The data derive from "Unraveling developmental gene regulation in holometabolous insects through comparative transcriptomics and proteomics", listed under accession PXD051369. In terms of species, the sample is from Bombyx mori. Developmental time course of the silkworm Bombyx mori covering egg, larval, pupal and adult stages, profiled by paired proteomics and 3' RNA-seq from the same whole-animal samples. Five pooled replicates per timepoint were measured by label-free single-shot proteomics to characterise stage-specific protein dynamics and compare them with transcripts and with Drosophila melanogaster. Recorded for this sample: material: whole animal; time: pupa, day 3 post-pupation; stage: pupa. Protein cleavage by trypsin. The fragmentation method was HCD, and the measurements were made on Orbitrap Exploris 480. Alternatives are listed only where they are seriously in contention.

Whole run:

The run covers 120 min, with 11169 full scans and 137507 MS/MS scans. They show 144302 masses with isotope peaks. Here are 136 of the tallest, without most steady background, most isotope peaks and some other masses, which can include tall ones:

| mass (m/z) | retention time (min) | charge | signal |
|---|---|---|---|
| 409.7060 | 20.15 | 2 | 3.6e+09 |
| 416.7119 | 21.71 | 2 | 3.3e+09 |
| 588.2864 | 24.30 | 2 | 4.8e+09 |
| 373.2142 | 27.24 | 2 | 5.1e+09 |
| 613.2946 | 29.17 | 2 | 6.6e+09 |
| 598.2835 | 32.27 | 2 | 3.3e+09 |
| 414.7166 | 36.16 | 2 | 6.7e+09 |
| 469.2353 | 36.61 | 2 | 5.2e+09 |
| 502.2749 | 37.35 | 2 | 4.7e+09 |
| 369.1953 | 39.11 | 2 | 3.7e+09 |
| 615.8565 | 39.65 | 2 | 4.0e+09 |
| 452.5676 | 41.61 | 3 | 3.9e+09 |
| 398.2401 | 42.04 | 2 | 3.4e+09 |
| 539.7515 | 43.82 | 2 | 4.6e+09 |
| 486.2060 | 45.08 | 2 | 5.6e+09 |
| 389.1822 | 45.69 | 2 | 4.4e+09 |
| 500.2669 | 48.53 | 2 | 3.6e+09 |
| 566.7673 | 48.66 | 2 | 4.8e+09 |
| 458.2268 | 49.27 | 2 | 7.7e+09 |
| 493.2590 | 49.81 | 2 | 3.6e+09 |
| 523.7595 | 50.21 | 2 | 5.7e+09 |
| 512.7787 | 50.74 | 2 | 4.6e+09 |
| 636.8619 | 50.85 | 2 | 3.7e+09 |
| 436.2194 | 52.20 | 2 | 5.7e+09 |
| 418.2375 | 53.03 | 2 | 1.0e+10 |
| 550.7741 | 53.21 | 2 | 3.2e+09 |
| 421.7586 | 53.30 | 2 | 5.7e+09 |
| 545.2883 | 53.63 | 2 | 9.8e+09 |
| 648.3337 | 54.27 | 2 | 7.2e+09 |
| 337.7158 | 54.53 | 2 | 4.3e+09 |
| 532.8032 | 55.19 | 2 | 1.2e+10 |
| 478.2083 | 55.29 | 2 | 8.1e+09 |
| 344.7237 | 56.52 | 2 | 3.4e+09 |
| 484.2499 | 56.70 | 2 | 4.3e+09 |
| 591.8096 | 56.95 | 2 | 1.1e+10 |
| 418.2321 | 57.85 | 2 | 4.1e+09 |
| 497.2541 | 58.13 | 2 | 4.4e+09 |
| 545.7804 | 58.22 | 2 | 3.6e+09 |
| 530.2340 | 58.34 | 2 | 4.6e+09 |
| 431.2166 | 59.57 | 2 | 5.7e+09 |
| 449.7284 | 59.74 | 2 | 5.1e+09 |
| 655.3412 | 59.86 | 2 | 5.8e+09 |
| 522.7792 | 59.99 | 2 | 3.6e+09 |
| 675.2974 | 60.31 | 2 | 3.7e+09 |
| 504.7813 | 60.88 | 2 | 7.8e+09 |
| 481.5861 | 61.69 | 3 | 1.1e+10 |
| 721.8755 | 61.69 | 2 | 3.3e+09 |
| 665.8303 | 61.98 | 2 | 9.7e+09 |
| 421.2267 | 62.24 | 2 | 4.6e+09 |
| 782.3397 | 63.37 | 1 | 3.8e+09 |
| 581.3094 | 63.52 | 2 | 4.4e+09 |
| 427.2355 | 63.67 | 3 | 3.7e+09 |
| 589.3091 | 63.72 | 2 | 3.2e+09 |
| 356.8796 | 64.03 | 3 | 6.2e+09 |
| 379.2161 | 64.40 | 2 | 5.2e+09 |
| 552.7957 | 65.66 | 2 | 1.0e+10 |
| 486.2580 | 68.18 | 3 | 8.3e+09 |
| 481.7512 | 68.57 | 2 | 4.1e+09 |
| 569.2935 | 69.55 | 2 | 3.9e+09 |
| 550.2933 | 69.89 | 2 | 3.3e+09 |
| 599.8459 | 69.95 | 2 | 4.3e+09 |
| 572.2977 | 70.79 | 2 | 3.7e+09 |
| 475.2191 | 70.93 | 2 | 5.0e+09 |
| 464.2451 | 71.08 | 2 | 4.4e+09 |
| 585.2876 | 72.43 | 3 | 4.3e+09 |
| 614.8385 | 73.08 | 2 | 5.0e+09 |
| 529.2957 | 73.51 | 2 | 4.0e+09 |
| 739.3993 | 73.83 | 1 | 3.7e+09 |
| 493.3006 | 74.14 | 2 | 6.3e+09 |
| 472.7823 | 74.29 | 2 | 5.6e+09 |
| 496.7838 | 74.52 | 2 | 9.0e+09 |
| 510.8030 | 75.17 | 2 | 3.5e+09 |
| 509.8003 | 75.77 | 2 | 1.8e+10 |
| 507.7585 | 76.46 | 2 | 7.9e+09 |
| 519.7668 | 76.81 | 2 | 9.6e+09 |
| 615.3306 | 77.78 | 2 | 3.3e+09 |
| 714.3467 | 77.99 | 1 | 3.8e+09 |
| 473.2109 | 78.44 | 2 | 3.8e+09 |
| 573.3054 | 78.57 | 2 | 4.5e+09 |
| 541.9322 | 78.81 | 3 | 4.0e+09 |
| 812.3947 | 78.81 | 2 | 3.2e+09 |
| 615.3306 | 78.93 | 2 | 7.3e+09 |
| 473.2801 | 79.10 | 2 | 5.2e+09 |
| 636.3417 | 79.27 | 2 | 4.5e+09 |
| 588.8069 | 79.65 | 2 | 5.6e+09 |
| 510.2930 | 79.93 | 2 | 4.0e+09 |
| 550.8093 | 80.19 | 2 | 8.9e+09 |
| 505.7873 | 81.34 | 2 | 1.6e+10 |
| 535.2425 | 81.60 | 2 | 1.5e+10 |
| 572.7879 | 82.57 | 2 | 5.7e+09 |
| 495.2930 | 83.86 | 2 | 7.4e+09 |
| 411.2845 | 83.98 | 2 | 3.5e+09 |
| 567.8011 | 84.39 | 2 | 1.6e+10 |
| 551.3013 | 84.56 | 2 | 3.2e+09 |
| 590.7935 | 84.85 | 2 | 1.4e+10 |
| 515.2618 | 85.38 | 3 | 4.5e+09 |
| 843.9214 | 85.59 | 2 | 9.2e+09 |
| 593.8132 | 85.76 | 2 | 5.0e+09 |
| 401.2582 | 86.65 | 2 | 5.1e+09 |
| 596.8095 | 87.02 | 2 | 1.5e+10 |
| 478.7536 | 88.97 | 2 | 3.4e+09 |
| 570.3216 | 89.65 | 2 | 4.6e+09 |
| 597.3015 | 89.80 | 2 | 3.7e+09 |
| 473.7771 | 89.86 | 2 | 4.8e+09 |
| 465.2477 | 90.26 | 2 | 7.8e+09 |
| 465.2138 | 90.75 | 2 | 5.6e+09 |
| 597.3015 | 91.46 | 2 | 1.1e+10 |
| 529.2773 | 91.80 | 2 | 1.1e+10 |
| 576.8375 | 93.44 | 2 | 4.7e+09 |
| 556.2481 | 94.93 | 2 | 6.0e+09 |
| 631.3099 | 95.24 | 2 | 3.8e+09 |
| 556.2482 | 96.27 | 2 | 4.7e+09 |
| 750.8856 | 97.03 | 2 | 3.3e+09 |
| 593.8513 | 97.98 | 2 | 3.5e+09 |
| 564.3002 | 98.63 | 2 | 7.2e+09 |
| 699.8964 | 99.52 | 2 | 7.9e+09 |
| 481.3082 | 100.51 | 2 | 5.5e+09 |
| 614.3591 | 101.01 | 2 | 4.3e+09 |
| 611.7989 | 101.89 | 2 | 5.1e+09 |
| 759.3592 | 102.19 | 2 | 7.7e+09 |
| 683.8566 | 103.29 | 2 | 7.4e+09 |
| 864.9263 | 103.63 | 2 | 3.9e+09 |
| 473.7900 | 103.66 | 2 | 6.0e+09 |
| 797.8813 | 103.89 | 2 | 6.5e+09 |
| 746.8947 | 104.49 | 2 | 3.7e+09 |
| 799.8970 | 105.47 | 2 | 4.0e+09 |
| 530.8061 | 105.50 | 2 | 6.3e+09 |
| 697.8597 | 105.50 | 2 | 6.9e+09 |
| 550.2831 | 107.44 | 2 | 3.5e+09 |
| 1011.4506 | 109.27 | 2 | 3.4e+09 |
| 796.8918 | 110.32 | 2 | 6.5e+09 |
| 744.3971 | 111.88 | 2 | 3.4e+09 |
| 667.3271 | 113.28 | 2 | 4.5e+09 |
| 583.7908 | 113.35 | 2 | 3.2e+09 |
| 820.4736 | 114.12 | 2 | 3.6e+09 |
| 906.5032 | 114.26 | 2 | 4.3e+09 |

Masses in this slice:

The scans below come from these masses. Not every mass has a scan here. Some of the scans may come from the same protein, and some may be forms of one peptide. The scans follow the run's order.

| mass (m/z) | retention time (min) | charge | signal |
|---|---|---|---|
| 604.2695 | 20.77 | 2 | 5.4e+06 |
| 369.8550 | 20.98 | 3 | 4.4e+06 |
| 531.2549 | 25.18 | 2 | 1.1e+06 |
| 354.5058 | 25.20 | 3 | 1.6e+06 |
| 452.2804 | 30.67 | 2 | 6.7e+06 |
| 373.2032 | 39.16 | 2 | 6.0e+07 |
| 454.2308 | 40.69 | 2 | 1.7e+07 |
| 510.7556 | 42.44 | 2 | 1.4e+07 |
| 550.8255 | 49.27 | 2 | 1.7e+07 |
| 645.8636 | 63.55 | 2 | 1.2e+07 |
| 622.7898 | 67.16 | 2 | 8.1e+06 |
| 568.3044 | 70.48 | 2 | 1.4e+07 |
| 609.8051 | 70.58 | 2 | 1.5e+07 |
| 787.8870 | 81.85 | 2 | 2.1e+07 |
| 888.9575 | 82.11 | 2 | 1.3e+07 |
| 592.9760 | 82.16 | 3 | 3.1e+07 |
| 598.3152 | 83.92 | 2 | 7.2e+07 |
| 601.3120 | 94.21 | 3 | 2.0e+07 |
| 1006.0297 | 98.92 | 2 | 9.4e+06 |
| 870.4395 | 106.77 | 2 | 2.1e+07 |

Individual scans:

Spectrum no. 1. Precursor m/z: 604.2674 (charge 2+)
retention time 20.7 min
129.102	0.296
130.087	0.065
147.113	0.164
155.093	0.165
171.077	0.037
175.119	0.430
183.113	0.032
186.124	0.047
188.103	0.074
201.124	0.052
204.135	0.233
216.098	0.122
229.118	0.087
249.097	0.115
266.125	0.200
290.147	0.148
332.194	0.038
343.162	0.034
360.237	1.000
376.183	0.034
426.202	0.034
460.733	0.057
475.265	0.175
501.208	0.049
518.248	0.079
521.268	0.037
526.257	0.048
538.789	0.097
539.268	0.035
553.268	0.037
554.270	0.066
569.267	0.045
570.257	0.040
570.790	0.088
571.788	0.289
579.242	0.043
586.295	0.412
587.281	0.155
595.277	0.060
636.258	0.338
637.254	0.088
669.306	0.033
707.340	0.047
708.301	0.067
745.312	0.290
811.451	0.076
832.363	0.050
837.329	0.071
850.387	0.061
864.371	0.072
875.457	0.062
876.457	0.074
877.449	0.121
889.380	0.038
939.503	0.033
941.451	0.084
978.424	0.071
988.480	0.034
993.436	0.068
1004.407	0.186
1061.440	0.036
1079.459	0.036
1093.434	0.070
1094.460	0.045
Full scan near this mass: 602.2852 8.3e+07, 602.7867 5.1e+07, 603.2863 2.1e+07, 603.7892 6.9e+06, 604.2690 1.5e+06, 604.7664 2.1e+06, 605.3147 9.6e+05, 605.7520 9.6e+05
Peak labels: no assignments
What it could be: no reliable match

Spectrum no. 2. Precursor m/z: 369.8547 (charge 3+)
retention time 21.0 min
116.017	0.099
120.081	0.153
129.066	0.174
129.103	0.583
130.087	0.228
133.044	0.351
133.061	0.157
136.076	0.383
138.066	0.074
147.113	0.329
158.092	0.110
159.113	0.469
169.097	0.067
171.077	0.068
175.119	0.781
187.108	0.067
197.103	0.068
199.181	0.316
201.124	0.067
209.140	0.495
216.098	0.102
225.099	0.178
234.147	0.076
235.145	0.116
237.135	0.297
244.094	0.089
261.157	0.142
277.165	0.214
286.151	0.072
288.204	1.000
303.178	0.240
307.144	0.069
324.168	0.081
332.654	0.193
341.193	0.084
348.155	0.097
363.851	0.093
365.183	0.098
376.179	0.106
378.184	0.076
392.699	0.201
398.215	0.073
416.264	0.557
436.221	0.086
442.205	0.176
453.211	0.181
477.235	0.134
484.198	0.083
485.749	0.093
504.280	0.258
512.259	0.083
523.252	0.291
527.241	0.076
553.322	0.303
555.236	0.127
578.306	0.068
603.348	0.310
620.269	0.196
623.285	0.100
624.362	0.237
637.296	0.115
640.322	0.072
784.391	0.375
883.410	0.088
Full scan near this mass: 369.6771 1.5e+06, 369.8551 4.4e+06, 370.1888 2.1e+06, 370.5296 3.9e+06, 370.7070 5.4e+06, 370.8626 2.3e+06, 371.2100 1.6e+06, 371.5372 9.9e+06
Peak labels:
y1 +R	175.119
y2 +Q	303.178
y3 +L	416.264
y4 +H	553.322
y4++	277.165
y5 +A	624.362
y6 +C[Carbamidomethyl]	784.391
y6++	392.699
y8++ +SV	485.749
b2 +HS	225.099
b3 +V	324.168
b4 +C[Carbamidomethyl]	484.198
b5 +A	555.236
y1-NH3	158.092
y2-NH3	286.151
y8-NH3++	477.235
a2	197.103
a5	527.241
precursor-H2O+++	363.851
C(cam) immonium	133.044
What it could be:
1) HSVC[Carbamidomethyl]AHLQR (near certain, 99%)
Protein: E3 ubiquitin-protein ligase TRIM33 (A0A8R2QZE8)
Likely co-fragmented peptide: LIDQQNHNK (3+, m/z 370.53): y1 147.113, y2 261.157, y3 398.215, y4 512.259, y5 640.322, y7 883.410

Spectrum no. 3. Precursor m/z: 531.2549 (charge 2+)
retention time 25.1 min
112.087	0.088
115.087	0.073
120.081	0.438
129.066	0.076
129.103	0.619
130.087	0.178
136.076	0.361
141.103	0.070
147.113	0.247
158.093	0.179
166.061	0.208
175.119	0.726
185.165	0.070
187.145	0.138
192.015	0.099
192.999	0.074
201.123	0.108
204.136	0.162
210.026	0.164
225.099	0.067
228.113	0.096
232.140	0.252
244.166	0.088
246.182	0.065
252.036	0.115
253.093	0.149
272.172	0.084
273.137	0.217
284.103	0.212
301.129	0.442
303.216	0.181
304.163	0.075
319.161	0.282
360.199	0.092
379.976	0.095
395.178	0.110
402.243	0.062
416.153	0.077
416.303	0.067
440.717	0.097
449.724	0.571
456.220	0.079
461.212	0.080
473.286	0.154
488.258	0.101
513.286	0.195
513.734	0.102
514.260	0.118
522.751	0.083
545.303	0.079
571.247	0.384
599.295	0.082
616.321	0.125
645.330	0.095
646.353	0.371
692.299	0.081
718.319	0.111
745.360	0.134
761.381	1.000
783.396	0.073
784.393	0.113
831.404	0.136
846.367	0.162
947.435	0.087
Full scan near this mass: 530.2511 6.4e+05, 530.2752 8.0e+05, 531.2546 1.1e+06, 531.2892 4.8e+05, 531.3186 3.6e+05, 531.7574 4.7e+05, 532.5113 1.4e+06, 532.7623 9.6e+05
Peak labels:
y1 +R	175.119
y2 +E	304.163
y4 +LQ	545.303
y5 +T	646.353
y6 +D	761.381
y7++ +H	449.724
b2 +YH	301.129
b3 +D	416.153
y1-NH3	158.093
y7-H2O++	440.717
a2	273.137
R-NH3 immonium	112.087
Y immonium	136.076
What it could be:
1) YHDTLQER (near certain, 99%)
Protein: Equilibrative nucleoside transporter 1 (A0A8R2M997)

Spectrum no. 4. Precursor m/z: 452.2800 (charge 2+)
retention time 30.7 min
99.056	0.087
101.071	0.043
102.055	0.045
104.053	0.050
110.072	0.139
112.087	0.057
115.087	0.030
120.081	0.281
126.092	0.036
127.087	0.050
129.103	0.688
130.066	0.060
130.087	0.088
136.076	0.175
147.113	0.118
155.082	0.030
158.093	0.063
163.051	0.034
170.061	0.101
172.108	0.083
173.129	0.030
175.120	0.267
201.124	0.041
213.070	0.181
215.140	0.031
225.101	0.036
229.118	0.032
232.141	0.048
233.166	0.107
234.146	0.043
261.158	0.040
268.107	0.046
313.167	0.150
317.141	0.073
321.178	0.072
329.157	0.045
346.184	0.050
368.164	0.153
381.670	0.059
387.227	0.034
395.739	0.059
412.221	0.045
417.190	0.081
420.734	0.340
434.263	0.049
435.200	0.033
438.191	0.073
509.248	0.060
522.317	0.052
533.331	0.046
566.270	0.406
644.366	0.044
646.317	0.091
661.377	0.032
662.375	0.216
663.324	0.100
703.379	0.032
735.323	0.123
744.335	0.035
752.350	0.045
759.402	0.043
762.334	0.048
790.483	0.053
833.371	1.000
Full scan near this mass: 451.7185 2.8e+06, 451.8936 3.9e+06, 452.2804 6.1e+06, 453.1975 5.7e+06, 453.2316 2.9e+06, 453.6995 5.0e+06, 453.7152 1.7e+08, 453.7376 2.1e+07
Peak labels:
y1 +K	147.113
y2 +S	234.146
y3 +S	321.178
y4 +L	434.263
y5 +V	533.331
y6 +E	662.375
y7++ +K	395.739
y1-H2O	129.103
y1-NH3	130.087
y6-H2O	644.366
y7-NH3++	387.227
E immonium	102.055
What it could be:
1) LKEVLSSK (very likely, 90%)
Protein: Ubiquilin-4 (101740241, A0A8R1WLY9)

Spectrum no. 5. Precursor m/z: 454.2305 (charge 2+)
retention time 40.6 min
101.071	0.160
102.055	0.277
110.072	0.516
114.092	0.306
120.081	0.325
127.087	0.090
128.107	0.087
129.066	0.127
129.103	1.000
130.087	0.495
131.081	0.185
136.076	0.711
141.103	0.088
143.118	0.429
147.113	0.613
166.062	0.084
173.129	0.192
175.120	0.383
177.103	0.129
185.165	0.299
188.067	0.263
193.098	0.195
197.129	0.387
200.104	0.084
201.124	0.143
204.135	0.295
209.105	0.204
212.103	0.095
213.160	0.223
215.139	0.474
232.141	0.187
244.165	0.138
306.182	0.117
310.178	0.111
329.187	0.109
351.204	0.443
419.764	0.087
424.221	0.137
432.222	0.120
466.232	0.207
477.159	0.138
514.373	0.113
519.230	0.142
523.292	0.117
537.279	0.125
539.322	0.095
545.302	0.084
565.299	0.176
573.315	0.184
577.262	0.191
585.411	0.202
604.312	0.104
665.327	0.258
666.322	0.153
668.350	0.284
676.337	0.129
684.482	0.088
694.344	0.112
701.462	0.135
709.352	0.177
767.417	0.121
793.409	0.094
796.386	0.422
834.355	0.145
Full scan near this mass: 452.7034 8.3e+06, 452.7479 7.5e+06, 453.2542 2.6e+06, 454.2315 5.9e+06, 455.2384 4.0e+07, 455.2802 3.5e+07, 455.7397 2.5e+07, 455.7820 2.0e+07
Peak labels:
y1 +K	147.113
y5	665.327
y6 +K	793.409
b4	519.230
y1-H2O	129.103
y1-NH3	130.087
E immonium	102.055
What it could be:
1) NKM[Oxidation]EELK (toss-up, 55%)

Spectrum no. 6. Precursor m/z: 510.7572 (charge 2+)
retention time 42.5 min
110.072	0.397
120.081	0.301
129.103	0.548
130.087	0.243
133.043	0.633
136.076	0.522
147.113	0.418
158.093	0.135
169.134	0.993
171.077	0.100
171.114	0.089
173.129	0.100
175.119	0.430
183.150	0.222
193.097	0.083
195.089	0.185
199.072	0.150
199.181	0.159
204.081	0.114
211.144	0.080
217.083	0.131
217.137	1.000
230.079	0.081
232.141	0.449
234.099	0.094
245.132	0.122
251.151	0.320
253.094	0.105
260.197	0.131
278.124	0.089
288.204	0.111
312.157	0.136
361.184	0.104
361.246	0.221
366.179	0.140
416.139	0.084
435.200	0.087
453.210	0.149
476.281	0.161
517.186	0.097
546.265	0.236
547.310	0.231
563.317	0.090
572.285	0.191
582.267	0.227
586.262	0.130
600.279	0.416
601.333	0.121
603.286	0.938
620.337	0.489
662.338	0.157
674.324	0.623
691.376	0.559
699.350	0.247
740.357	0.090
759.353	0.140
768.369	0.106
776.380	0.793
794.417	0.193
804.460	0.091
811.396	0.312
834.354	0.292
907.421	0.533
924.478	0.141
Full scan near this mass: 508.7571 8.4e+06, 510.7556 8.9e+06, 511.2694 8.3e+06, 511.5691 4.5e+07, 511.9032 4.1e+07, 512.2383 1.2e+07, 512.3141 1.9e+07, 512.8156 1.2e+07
Peak labels:
y1 +K	147.113
y2 +L	260.197
y3 +T	361.246
y5 +AD	547.310
y6 +D	662.338
y7 +N	776.380
y8 +M	907.421
b2 +IM	245.132
y1-H2O	129.103
y1-NH3	130.087
y7-NH3	759.353
a2	217.137
int NDAD	416.139
What it could be:
1) IMNDADTLK (near certain, 99%)
Protein: Ubiquilin-4 (101740241, A0A8R1WLY9)
Likely co-fragmented peptide: LHDSFVC[Carbamidomethyl]AGGQEGR (3+, m/z 511.57): y1 175.119, y2 232.141, b2 251.151, y3 361.184, b3 366.179, b4 453.210, y5 546.265, b5 600.279, y6 603.286, y7 674.324, b6 699.350, y8 834.354

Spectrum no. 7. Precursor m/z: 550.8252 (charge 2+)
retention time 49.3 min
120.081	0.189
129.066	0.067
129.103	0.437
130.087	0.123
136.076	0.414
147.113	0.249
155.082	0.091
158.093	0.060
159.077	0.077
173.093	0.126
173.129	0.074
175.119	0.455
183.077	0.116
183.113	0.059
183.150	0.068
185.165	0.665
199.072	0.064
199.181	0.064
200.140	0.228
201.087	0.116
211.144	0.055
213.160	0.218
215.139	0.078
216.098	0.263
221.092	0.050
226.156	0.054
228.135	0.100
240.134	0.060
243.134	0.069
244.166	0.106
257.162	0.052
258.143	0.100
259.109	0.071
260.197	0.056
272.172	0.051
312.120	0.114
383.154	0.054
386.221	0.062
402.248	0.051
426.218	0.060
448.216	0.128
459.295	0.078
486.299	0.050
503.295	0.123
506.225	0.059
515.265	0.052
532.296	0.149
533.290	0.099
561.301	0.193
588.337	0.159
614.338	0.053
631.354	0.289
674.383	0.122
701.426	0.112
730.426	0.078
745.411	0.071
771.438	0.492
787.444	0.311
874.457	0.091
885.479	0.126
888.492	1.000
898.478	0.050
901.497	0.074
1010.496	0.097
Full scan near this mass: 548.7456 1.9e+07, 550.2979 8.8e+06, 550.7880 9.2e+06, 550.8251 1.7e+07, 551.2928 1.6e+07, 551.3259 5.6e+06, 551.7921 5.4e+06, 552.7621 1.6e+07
Peak labels:
y1 +R	175.119
y3 +IN	402.248
y4 +T	503.295
y5 +Q	631.354
y6 +V	730.426
y7 +G	787.444
y8 +T	888.492
b2 +VI	213.160
y1-NH3	158.093
a2	185.165
int TGV-H2O	240.134
int TGV	258.143
What it could be:
1) VITGVQTINR (near certain, 99%)
Protein: Rho-GAP domain-containing protein (A0A8R2R5H6)

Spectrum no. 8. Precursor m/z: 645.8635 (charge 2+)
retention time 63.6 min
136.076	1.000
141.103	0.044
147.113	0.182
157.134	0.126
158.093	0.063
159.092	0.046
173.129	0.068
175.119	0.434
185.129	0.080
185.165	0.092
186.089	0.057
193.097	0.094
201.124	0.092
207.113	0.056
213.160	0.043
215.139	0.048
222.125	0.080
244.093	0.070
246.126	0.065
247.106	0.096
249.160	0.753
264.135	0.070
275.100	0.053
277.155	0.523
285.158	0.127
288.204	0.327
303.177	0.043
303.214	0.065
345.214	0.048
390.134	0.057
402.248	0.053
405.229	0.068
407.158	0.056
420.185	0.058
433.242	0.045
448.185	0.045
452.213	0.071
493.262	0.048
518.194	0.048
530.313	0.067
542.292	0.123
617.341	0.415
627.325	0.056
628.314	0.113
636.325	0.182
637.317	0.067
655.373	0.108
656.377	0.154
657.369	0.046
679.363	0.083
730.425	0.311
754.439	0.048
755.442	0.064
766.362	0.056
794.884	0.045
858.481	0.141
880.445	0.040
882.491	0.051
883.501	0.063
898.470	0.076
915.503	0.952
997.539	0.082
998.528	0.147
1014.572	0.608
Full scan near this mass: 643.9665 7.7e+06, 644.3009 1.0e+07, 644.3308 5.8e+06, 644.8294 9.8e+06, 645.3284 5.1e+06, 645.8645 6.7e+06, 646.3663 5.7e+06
Peak labels:
y1 +R	175.119
y2 +Q	303.177
y3 +V	402.248
y4 +Q	530.313
y5 +S	617.341
y6 +I	730.425
y7 +Q	858.481
y8 +G	915.503
y9 +V	1014.572
b2 +YL	277.155
b4 +VG	433.242
y1-NH3	158.093
y8-NH3	898.470
y9-NH3	997.539
b6-H2O	656.377
b6-NH3	657.369
a2	249.160
int IS-CO	173.129
int LV-CO	185.165
int GQ	186.089
int IS	201.124
int LV	213.160
int VGQ	285.158
Y immonium	136.076
What it could be:
1) YLVGQISQVQR (near certain, 99%)
Protein: Ig-like domain-containing protein (A0A8R2M7E4)

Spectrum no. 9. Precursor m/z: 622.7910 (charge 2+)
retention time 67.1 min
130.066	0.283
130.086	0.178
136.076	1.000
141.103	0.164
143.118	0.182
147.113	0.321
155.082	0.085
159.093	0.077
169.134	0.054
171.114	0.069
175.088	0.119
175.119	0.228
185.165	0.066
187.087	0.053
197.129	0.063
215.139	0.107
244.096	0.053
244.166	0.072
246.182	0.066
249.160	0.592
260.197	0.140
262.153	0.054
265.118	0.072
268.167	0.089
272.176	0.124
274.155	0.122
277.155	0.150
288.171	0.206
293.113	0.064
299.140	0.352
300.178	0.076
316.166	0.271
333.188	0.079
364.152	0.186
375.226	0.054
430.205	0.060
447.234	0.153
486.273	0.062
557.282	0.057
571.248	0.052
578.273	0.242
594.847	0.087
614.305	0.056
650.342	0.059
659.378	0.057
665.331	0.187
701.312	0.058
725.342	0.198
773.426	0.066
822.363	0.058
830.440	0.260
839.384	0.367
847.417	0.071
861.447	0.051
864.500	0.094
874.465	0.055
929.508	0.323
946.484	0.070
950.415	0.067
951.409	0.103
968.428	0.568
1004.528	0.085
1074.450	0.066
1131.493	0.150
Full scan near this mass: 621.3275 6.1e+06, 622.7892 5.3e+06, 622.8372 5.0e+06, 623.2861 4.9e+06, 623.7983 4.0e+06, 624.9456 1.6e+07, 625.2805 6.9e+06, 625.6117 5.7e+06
Peak labels:
y1 +R	175.119
y2 +S	262.153
y3 +A	333.188
y4 +N	447.234
y5 +M	578.273
y6 +F	725.342
y7 +N	839.384
y8 +E	968.428
y9 +Y	1131.493
b2 +LY	277.155
y3-NH3	316.166
y4-NH3	430.205
y7-NH3	822.363
y8-H2O	950.415
y8-NH3	951.409
a2	249.160
int EN	244.096
int YE-CO	265.118
int YE	293.113
Y immonium	136.076
What it could be:
1) LYENFMNASR (near certain, 99%)
Protein: Rho-GAP domain-containing protein (A0A8R2R5H6)

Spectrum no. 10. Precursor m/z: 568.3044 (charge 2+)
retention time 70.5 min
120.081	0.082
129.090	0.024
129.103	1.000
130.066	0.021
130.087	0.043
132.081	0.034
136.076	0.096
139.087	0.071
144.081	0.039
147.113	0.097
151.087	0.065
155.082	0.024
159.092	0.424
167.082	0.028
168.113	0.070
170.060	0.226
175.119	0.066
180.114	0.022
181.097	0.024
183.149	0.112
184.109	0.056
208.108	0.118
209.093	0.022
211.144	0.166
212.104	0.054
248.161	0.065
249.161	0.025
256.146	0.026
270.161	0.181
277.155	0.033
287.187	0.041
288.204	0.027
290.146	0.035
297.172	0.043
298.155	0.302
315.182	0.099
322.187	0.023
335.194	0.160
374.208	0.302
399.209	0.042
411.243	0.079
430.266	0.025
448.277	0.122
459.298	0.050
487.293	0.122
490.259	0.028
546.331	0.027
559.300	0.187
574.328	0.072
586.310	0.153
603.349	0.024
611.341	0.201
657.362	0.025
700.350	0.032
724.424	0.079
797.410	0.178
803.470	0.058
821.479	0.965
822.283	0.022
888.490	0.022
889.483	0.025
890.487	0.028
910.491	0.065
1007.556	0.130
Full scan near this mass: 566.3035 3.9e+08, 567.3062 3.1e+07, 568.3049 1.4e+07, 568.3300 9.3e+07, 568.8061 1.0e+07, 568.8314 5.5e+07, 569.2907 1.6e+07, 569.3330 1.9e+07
Peak labels:
y1 +R	175.119
y4 +PWQ	586.310
y5 +N	700.350
y6 +P	797.410
y6++	399.209
y7 +L	910.491
y8 +P	1007.556
b2-H2O	208.108
b2-NH3	209.093
precursor-H2O++	559.300
W immonium	159.092
What it could be:
1) QPLPNPWQR (near certain, 99%)
Protein: Ubiquilin-4 (101740241, A0A8R1WLY9)

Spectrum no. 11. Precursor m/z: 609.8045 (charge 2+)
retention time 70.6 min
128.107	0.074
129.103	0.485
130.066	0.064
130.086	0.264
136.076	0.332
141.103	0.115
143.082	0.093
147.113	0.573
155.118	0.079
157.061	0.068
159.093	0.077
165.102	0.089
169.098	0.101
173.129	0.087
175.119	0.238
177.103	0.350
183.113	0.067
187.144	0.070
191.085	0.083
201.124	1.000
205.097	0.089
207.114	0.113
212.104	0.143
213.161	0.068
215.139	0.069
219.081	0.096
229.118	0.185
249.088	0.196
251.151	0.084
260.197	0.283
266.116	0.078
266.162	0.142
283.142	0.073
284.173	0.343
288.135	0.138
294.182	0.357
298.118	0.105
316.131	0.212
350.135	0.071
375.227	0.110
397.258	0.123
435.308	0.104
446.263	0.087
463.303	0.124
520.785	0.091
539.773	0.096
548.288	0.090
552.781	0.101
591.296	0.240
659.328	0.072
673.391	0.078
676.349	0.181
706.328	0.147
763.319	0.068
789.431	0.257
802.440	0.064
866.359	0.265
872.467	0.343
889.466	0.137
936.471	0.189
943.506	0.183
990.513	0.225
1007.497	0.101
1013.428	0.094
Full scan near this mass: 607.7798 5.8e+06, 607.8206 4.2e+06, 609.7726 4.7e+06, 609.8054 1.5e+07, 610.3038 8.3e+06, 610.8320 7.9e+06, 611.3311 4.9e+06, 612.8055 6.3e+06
Peak labels:
y1 +R	175.119
y4 +ELM	548.288
y5 +Q	676.349
y6 +L	789.431
y7 +M[Oxidation]	936.471
y8 +A	1007.497
y9++ +P	552.781
b2 +NP	212.104
b3 +A	283.142
y5-NH3	659.328
y7-CH4SO	872.467
y8-CH4SO	943.506
y9-CH4SO++	520.785
b3-NH3	266.116
What it could be:
1) NPAM[Oxidation]LQELMR (very likely, 90%)
Protein: Ubiquilin-4 (101740241, A0A8R1WLY9)

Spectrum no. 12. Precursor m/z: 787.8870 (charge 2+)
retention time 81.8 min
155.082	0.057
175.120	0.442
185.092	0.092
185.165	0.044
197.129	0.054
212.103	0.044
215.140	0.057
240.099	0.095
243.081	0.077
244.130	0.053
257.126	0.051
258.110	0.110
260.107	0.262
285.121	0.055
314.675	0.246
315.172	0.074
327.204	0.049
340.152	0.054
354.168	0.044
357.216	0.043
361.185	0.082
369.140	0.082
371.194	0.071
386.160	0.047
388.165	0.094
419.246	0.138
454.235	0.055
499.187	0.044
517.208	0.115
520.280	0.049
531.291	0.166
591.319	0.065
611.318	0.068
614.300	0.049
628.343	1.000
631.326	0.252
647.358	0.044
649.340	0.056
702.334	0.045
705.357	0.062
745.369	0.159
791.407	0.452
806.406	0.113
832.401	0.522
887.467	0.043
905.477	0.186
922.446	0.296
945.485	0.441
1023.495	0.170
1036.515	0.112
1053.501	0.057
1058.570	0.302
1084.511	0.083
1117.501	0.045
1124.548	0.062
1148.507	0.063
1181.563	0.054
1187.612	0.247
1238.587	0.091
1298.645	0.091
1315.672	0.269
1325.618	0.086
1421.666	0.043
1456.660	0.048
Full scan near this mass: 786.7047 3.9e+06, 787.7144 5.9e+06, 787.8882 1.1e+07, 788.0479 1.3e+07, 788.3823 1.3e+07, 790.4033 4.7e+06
Peak labels:
y1 +R	175.120
y3 +ML	419.246
y5 +PD	631.326
y6 +N	745.369
y7 +S	832.401
y8 +L	945.485
y9 +L	1058.570
y10 +E	1187.612
y11 +Q	1315.672
b2 +MQ	260.107
b3 +Q	388.165
b4 +E	517.208
y5-NH3	614.300
y11-NH3	1298.645
y11-H2O++	649.340
b2-NH3	243.081
b9-H2O	1023.495
int NP	212.103
int QE-H2O	240.099
int QQ	257.126
int QE	258.110
int QEL	371.194
What it could be:
1) MQQELLSNPDMLR (near certain, 99%)
Protein: Ubiquilin-4 (101740241, A0A8R1WLY9)
Likely co-fragmented peptide: KDLYANTVMSGGTTMYPGIADR (3+, m/z 787.72): b2 244.130, b3 357.216, y3 361.185, b4 520.280, y5 531.291, b5 591.319, y6 628.343, b6 705.357, y7 791.407, b7 806.406, b8 905.477, y8 922.446, b9 1036.515, y10 1124.548, y11 1181.563, y12 1238.587, y13 1325.618, y14 1456.660

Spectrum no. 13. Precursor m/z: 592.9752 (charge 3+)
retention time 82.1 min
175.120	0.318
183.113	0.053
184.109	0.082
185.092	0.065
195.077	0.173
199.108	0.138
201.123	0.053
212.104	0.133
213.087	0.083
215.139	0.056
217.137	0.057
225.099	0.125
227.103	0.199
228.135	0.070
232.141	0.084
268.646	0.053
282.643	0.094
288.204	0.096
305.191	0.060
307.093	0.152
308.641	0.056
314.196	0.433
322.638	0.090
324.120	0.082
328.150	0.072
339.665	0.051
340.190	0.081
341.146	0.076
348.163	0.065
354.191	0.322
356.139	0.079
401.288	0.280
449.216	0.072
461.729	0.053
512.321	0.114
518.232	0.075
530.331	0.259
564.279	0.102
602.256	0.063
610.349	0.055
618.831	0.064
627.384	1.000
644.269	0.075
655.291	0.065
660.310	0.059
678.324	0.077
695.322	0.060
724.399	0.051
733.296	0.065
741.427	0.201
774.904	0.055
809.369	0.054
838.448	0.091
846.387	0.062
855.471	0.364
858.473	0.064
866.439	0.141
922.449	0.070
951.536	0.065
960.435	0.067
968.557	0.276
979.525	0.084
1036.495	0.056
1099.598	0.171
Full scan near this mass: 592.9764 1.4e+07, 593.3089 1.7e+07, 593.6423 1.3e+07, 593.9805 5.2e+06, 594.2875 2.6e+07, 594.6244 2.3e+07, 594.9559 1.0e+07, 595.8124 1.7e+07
Peak labels:
y1 +R	175.120
y2 +L	288.204
y3 +L	401.288
y4 +E	530.331
y5 +P	627.384
y5++	314.196
y6 +N	741.427
y7 +N	855.471
y8 +L	968.557
y9 +M	1099.598
y10++ +H	618.831
b2 +NP	212.104
b3 +E	341.146
b6 +ISH	678.324
b6++	339.665
b7 +M	809.369
b8 +L	922.449
b8++	461.729
b9 +N	1036.495
y4-H2O	512.321
y5-H2O++	305.191
y6-NH3	724.399
y7-NH3	838.448
y8-NH3	951.536
y13-NH3++	774.904
b2-NH3	195.077
b3-NH3	324.120
b6-H2O	660.310
a2	184.109
int IS-H2O	183.113
int PE-CO	199.108
int IS	201.123
int SH	225.099
int PE	227.103
int LN	228.135
int PEI	340.190
int SHM	356.139
int PEISH	564.279
int PEISHM	695.322
What it could be:
1) NPEISHMLNNPELLR (near certain, 99%)
Protein: Ubiquilin-4 (101740241, A0A8R1WLY9)

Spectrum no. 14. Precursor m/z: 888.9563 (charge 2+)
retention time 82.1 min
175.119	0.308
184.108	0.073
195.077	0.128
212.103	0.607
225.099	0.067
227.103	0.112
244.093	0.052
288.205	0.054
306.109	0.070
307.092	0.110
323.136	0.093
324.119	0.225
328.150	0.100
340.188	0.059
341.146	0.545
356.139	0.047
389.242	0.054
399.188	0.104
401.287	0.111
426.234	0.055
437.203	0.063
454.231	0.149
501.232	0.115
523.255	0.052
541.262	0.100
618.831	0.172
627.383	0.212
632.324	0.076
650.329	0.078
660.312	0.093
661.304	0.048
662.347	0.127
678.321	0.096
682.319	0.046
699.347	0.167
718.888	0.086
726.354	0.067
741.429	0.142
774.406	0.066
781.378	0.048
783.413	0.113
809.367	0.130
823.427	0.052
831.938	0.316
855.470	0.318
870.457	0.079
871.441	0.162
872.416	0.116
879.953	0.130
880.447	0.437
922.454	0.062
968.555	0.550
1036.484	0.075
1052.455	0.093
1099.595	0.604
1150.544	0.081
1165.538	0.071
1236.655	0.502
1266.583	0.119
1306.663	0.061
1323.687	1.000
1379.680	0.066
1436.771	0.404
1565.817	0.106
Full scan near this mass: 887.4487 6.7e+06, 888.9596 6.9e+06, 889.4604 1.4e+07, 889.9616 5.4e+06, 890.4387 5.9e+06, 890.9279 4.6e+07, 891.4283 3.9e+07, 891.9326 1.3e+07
Same neutral mass as scan 13, in a different charge state and at about the same time. Recurring here: scan 13's y2, y3, y5, y6, y7, y8, y9 and y10++.
Peak labels:
y1 +R	175.119
y2 +L	288.205
y3 +L	401.287
y5 +PE	627.383
y6 +N	741.429
y7 +N	855.470
y8 +L	968.555
y9 +M	1099.595
y10 +H	1236.655
y10++	618.831
y11 +S	1323.687
y11++	662.347
y12 +I	1436.771
y12++	718.888
y13 +E	1565.817
y13++	783.413
y14++ +P	831.938
b2 +NP	212.103
b3 +E	341.146
b4 +I	454.231
b5 +S	541.262
b6 +H	678.321
b7 +M	809.367
b8 +L	922.454
b9 +N	1036.484
b10 +N	1150.544
y11-NH3	1306.663
y13-H2O++	774.406
y14-NH3++	823.427
b2-NH3	195.077
b3-H2O	323.136
b3-NH3	324.119
b4-NH3	437.203
b5-H2O	523.255
b6-H2O	660.312
a2	184.108
a4	426.234
a6	650.329
precursor-H2O++	879.953
precursor-NH3++	880.447
int SH	225.099
int PE	227.103
int PEI	340.188
int SHM	356.139
What it could be:
1) NPEISHMLNNPELLR (near certain, 99%)
Protein: Ubiquilin-4 (101740241, A0A8R1WLY9)

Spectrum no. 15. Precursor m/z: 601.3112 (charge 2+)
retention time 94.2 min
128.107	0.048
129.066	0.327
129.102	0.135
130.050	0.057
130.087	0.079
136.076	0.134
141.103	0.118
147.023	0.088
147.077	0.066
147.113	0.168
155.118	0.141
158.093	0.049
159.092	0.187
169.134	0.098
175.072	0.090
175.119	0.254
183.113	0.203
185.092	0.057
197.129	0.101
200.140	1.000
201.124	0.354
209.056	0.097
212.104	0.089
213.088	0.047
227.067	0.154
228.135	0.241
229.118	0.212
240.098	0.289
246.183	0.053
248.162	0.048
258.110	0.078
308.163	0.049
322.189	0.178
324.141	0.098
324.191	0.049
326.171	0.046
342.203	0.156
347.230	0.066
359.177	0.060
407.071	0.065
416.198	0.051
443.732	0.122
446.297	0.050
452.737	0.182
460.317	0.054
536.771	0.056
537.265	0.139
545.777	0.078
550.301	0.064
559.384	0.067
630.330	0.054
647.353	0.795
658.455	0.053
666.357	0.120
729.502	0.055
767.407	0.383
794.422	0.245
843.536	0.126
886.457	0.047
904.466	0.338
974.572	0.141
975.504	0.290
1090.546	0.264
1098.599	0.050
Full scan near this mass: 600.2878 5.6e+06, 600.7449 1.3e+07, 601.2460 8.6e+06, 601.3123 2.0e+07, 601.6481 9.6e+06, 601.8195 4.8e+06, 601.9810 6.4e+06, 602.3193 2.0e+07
Peak labels: no assignments
What it could be: no reliable match
Seems to contain ions of: NLMNAVVLTVK (2+, m/z 601.35): y1 147.113, b2 228.135, y2 246.183, y3 347.230, b3 359.177, y4 460.317, y5 559.384, y9 974.572

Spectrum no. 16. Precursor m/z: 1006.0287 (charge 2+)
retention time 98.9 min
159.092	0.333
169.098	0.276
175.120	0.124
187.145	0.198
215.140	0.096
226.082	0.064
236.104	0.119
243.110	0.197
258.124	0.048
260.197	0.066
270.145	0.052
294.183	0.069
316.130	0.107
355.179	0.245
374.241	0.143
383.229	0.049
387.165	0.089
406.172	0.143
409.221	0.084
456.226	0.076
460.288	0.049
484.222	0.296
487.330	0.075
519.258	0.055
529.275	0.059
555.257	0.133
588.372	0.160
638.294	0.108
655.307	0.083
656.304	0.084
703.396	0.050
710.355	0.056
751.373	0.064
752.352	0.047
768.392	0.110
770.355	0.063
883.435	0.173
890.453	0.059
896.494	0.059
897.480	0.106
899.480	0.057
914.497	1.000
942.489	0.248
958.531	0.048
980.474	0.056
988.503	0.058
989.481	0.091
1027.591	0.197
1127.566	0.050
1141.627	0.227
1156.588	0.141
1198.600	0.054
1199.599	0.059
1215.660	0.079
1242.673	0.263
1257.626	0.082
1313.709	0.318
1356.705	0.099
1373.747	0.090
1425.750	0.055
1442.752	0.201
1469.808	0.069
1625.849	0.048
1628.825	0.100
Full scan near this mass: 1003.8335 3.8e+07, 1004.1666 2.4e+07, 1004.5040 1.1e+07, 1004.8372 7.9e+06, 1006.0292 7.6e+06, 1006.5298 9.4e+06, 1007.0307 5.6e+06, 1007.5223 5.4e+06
Peak labels:
y2 +LK	260.197
y3 +N	374.241
y4 +L	487.330
y5 +T	588.372
y6 +D	703.396
y8 +PN	914.497
y9 +L	1027.591
y10 +N	1141.627
y11 +T	1242.673
y12 +A	1313.709
y13 +E	1442.752
y14 +W	1628.825
b2 +LT	215.140
b4 +PA	383.229
y8-H2O	896.494
y8-NH3	897.480
y16-NH3++	890.453
b3-H2O	294.183
b7-H2O	751.373
a2	187.145
int PA	169.098
int AW	258.124
int TPA	270.145
int WE	316.130
int PAW	355.179
int AWE	387.165
int TPAW	456.226
int PAWE	484.222
int PAWEA	555.257
int PNDTLN	655.307
int PAWEAT	656.304
W immonium	159.092
What it could be:
1) LTPAWEATNLPNDTLNLK (near certain, 99%)
Protein: Equilibrative nucleoside transporter 1 (A0A8R2M997)

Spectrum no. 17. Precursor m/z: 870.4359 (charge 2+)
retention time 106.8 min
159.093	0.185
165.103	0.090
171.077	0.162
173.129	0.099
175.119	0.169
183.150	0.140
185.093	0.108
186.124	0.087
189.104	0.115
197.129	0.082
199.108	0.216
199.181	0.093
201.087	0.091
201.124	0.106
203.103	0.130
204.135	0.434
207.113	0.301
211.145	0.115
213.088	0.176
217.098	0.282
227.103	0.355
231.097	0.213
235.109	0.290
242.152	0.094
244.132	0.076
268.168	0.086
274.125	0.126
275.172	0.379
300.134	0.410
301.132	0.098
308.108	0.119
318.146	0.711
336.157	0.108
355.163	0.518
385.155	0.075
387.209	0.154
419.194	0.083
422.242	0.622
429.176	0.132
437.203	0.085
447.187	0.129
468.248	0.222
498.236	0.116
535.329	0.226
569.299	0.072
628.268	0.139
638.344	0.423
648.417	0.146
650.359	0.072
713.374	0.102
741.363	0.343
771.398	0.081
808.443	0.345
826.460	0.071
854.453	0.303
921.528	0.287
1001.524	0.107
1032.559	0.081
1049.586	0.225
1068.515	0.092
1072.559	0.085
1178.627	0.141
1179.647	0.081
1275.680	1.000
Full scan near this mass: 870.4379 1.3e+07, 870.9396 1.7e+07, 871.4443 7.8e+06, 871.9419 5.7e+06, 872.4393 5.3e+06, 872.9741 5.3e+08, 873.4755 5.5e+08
Peak labels:
y2 +GK	204.135
y3 +A	275.172
y4 +F	422.242
y5 +I	535.329
y6 +L	648.417
y7 +C[Carbamidomethyl]	808.443
y8 +L	921.528
y9 +Q	1049.586
y10 +E	1178.627
y11 +P	1275.680
y11++	638.344
b2 +FS	235.109
b3 +T	336.157
y2-H2O	186.124
y9-NH3	1032.559
b2-H2O	217.098
b3-H2O	318.146
b4-H2O	447.187
a2	207.113
int EP-CO	199.108
int TE-CO	203.103
int TE-H2O	213.088
int EP	227.103
int TE	231.097
int QL	242.152
int LC[Carbamidomethyl]	274.125
int PEQ	355.163
int LC[Carbamidomethyl]L	387.209
int PEQL	468.248
int PEQLC[Carbamidomethyl]L	741.363
What it could be:
1) FSTEPEQLC[Carbamidomethyl]LIFAGK (near certain, 99%)
Protein: Ubiquilin-4 (101740241, A0A8R1WLY9)

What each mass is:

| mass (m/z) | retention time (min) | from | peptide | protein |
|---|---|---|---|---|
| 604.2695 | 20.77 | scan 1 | unlabelled | - |
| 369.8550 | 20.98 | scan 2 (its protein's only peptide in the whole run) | HSVC[Carbamidomethyl]AHLQR | E3 ubiquitin-protein ligase TRIM33 (A0A8R2QZE8) (rests on one peptide) |
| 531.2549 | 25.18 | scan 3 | YHDTLQER | Equilibrative nucleoside transporter 1 (A0A8R2M997) |
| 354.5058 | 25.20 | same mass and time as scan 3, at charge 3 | YHDTLQER | Equilibrative nucleoside transporter 1 (A0A8R2M997) |
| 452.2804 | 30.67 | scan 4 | LKEVLSSK | Ubiquilin-4 (A0A8R1WLY9) |
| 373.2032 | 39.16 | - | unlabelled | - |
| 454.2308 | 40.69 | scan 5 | NKM[Oxidation]EELK (uncertain) | - |
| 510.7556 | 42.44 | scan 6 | IMNDADTLK | Ubiquilin-4 (A0A8R1WLY9) |
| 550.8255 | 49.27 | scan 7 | VITGVQTINR | Rho-GAP domain-containing protein (A0A8R2R5H6) |
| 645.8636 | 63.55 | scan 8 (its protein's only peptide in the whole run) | YLVGQISQVQR | Ig-like domain-containing protein (A0A8R2M7E4) (rests on one peptide) |
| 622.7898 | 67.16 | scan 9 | LYENFMNASR | Rho-GAP domain-containing protein (A0A8R2R5H6) |
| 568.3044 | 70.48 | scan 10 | QPLPNPWQR | Ubiquilin-4 (A0A8R1WLY9) |
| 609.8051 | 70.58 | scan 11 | NPAM[Oxidation]LQELMR | Ubiquilin-4 (A0A8R1WLY9) |
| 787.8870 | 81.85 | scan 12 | MQQELLSNPDMLR | Ubiquilin-4 (A0A8R1WLY9) |
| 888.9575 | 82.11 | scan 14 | NPEISHMLNNPELLR | Ubiquilin-4 (A0A8R1WLY9) |
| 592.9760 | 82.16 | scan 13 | NPEISHMLNNPELLR | Ubiquilin-4 (A0A8R1WLY9) |
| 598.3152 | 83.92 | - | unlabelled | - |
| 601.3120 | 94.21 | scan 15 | unlabelled | - |
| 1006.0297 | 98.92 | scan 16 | LTPAWEATNLPNDTLNLK | Equilibrative nucleoside transporter 1 (A0A8R2M997) |
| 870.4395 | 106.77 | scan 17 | FSTEPEQLC[Carbamidomethyl]LIFAGK | Ubiquilin-4 (A0A8R1WLY9) |

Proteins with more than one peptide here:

- Scans 3 and 16: 2 peptides of Equilibrative nucleoside transporter 1 (A0A8R2M997). These scans cover residues 59-76 and 287-294 of its 497 residues.
- Scans 4, 6, 10, 11, 12, 13, 14 and 17: 7 peptides of Ubiquilin-4 (101740241, A0A8R1WLY9). These scans cover residues 35-66, 132-144, 179-193, 201-210 and 273-281 of its 524 residues.
- Scans 7 and 9: 2 peptides of Rho-GAP domain-containing protein (A0A8R2R5H6). These scans cover residues 342-351 and 626-635 of its 884 residues.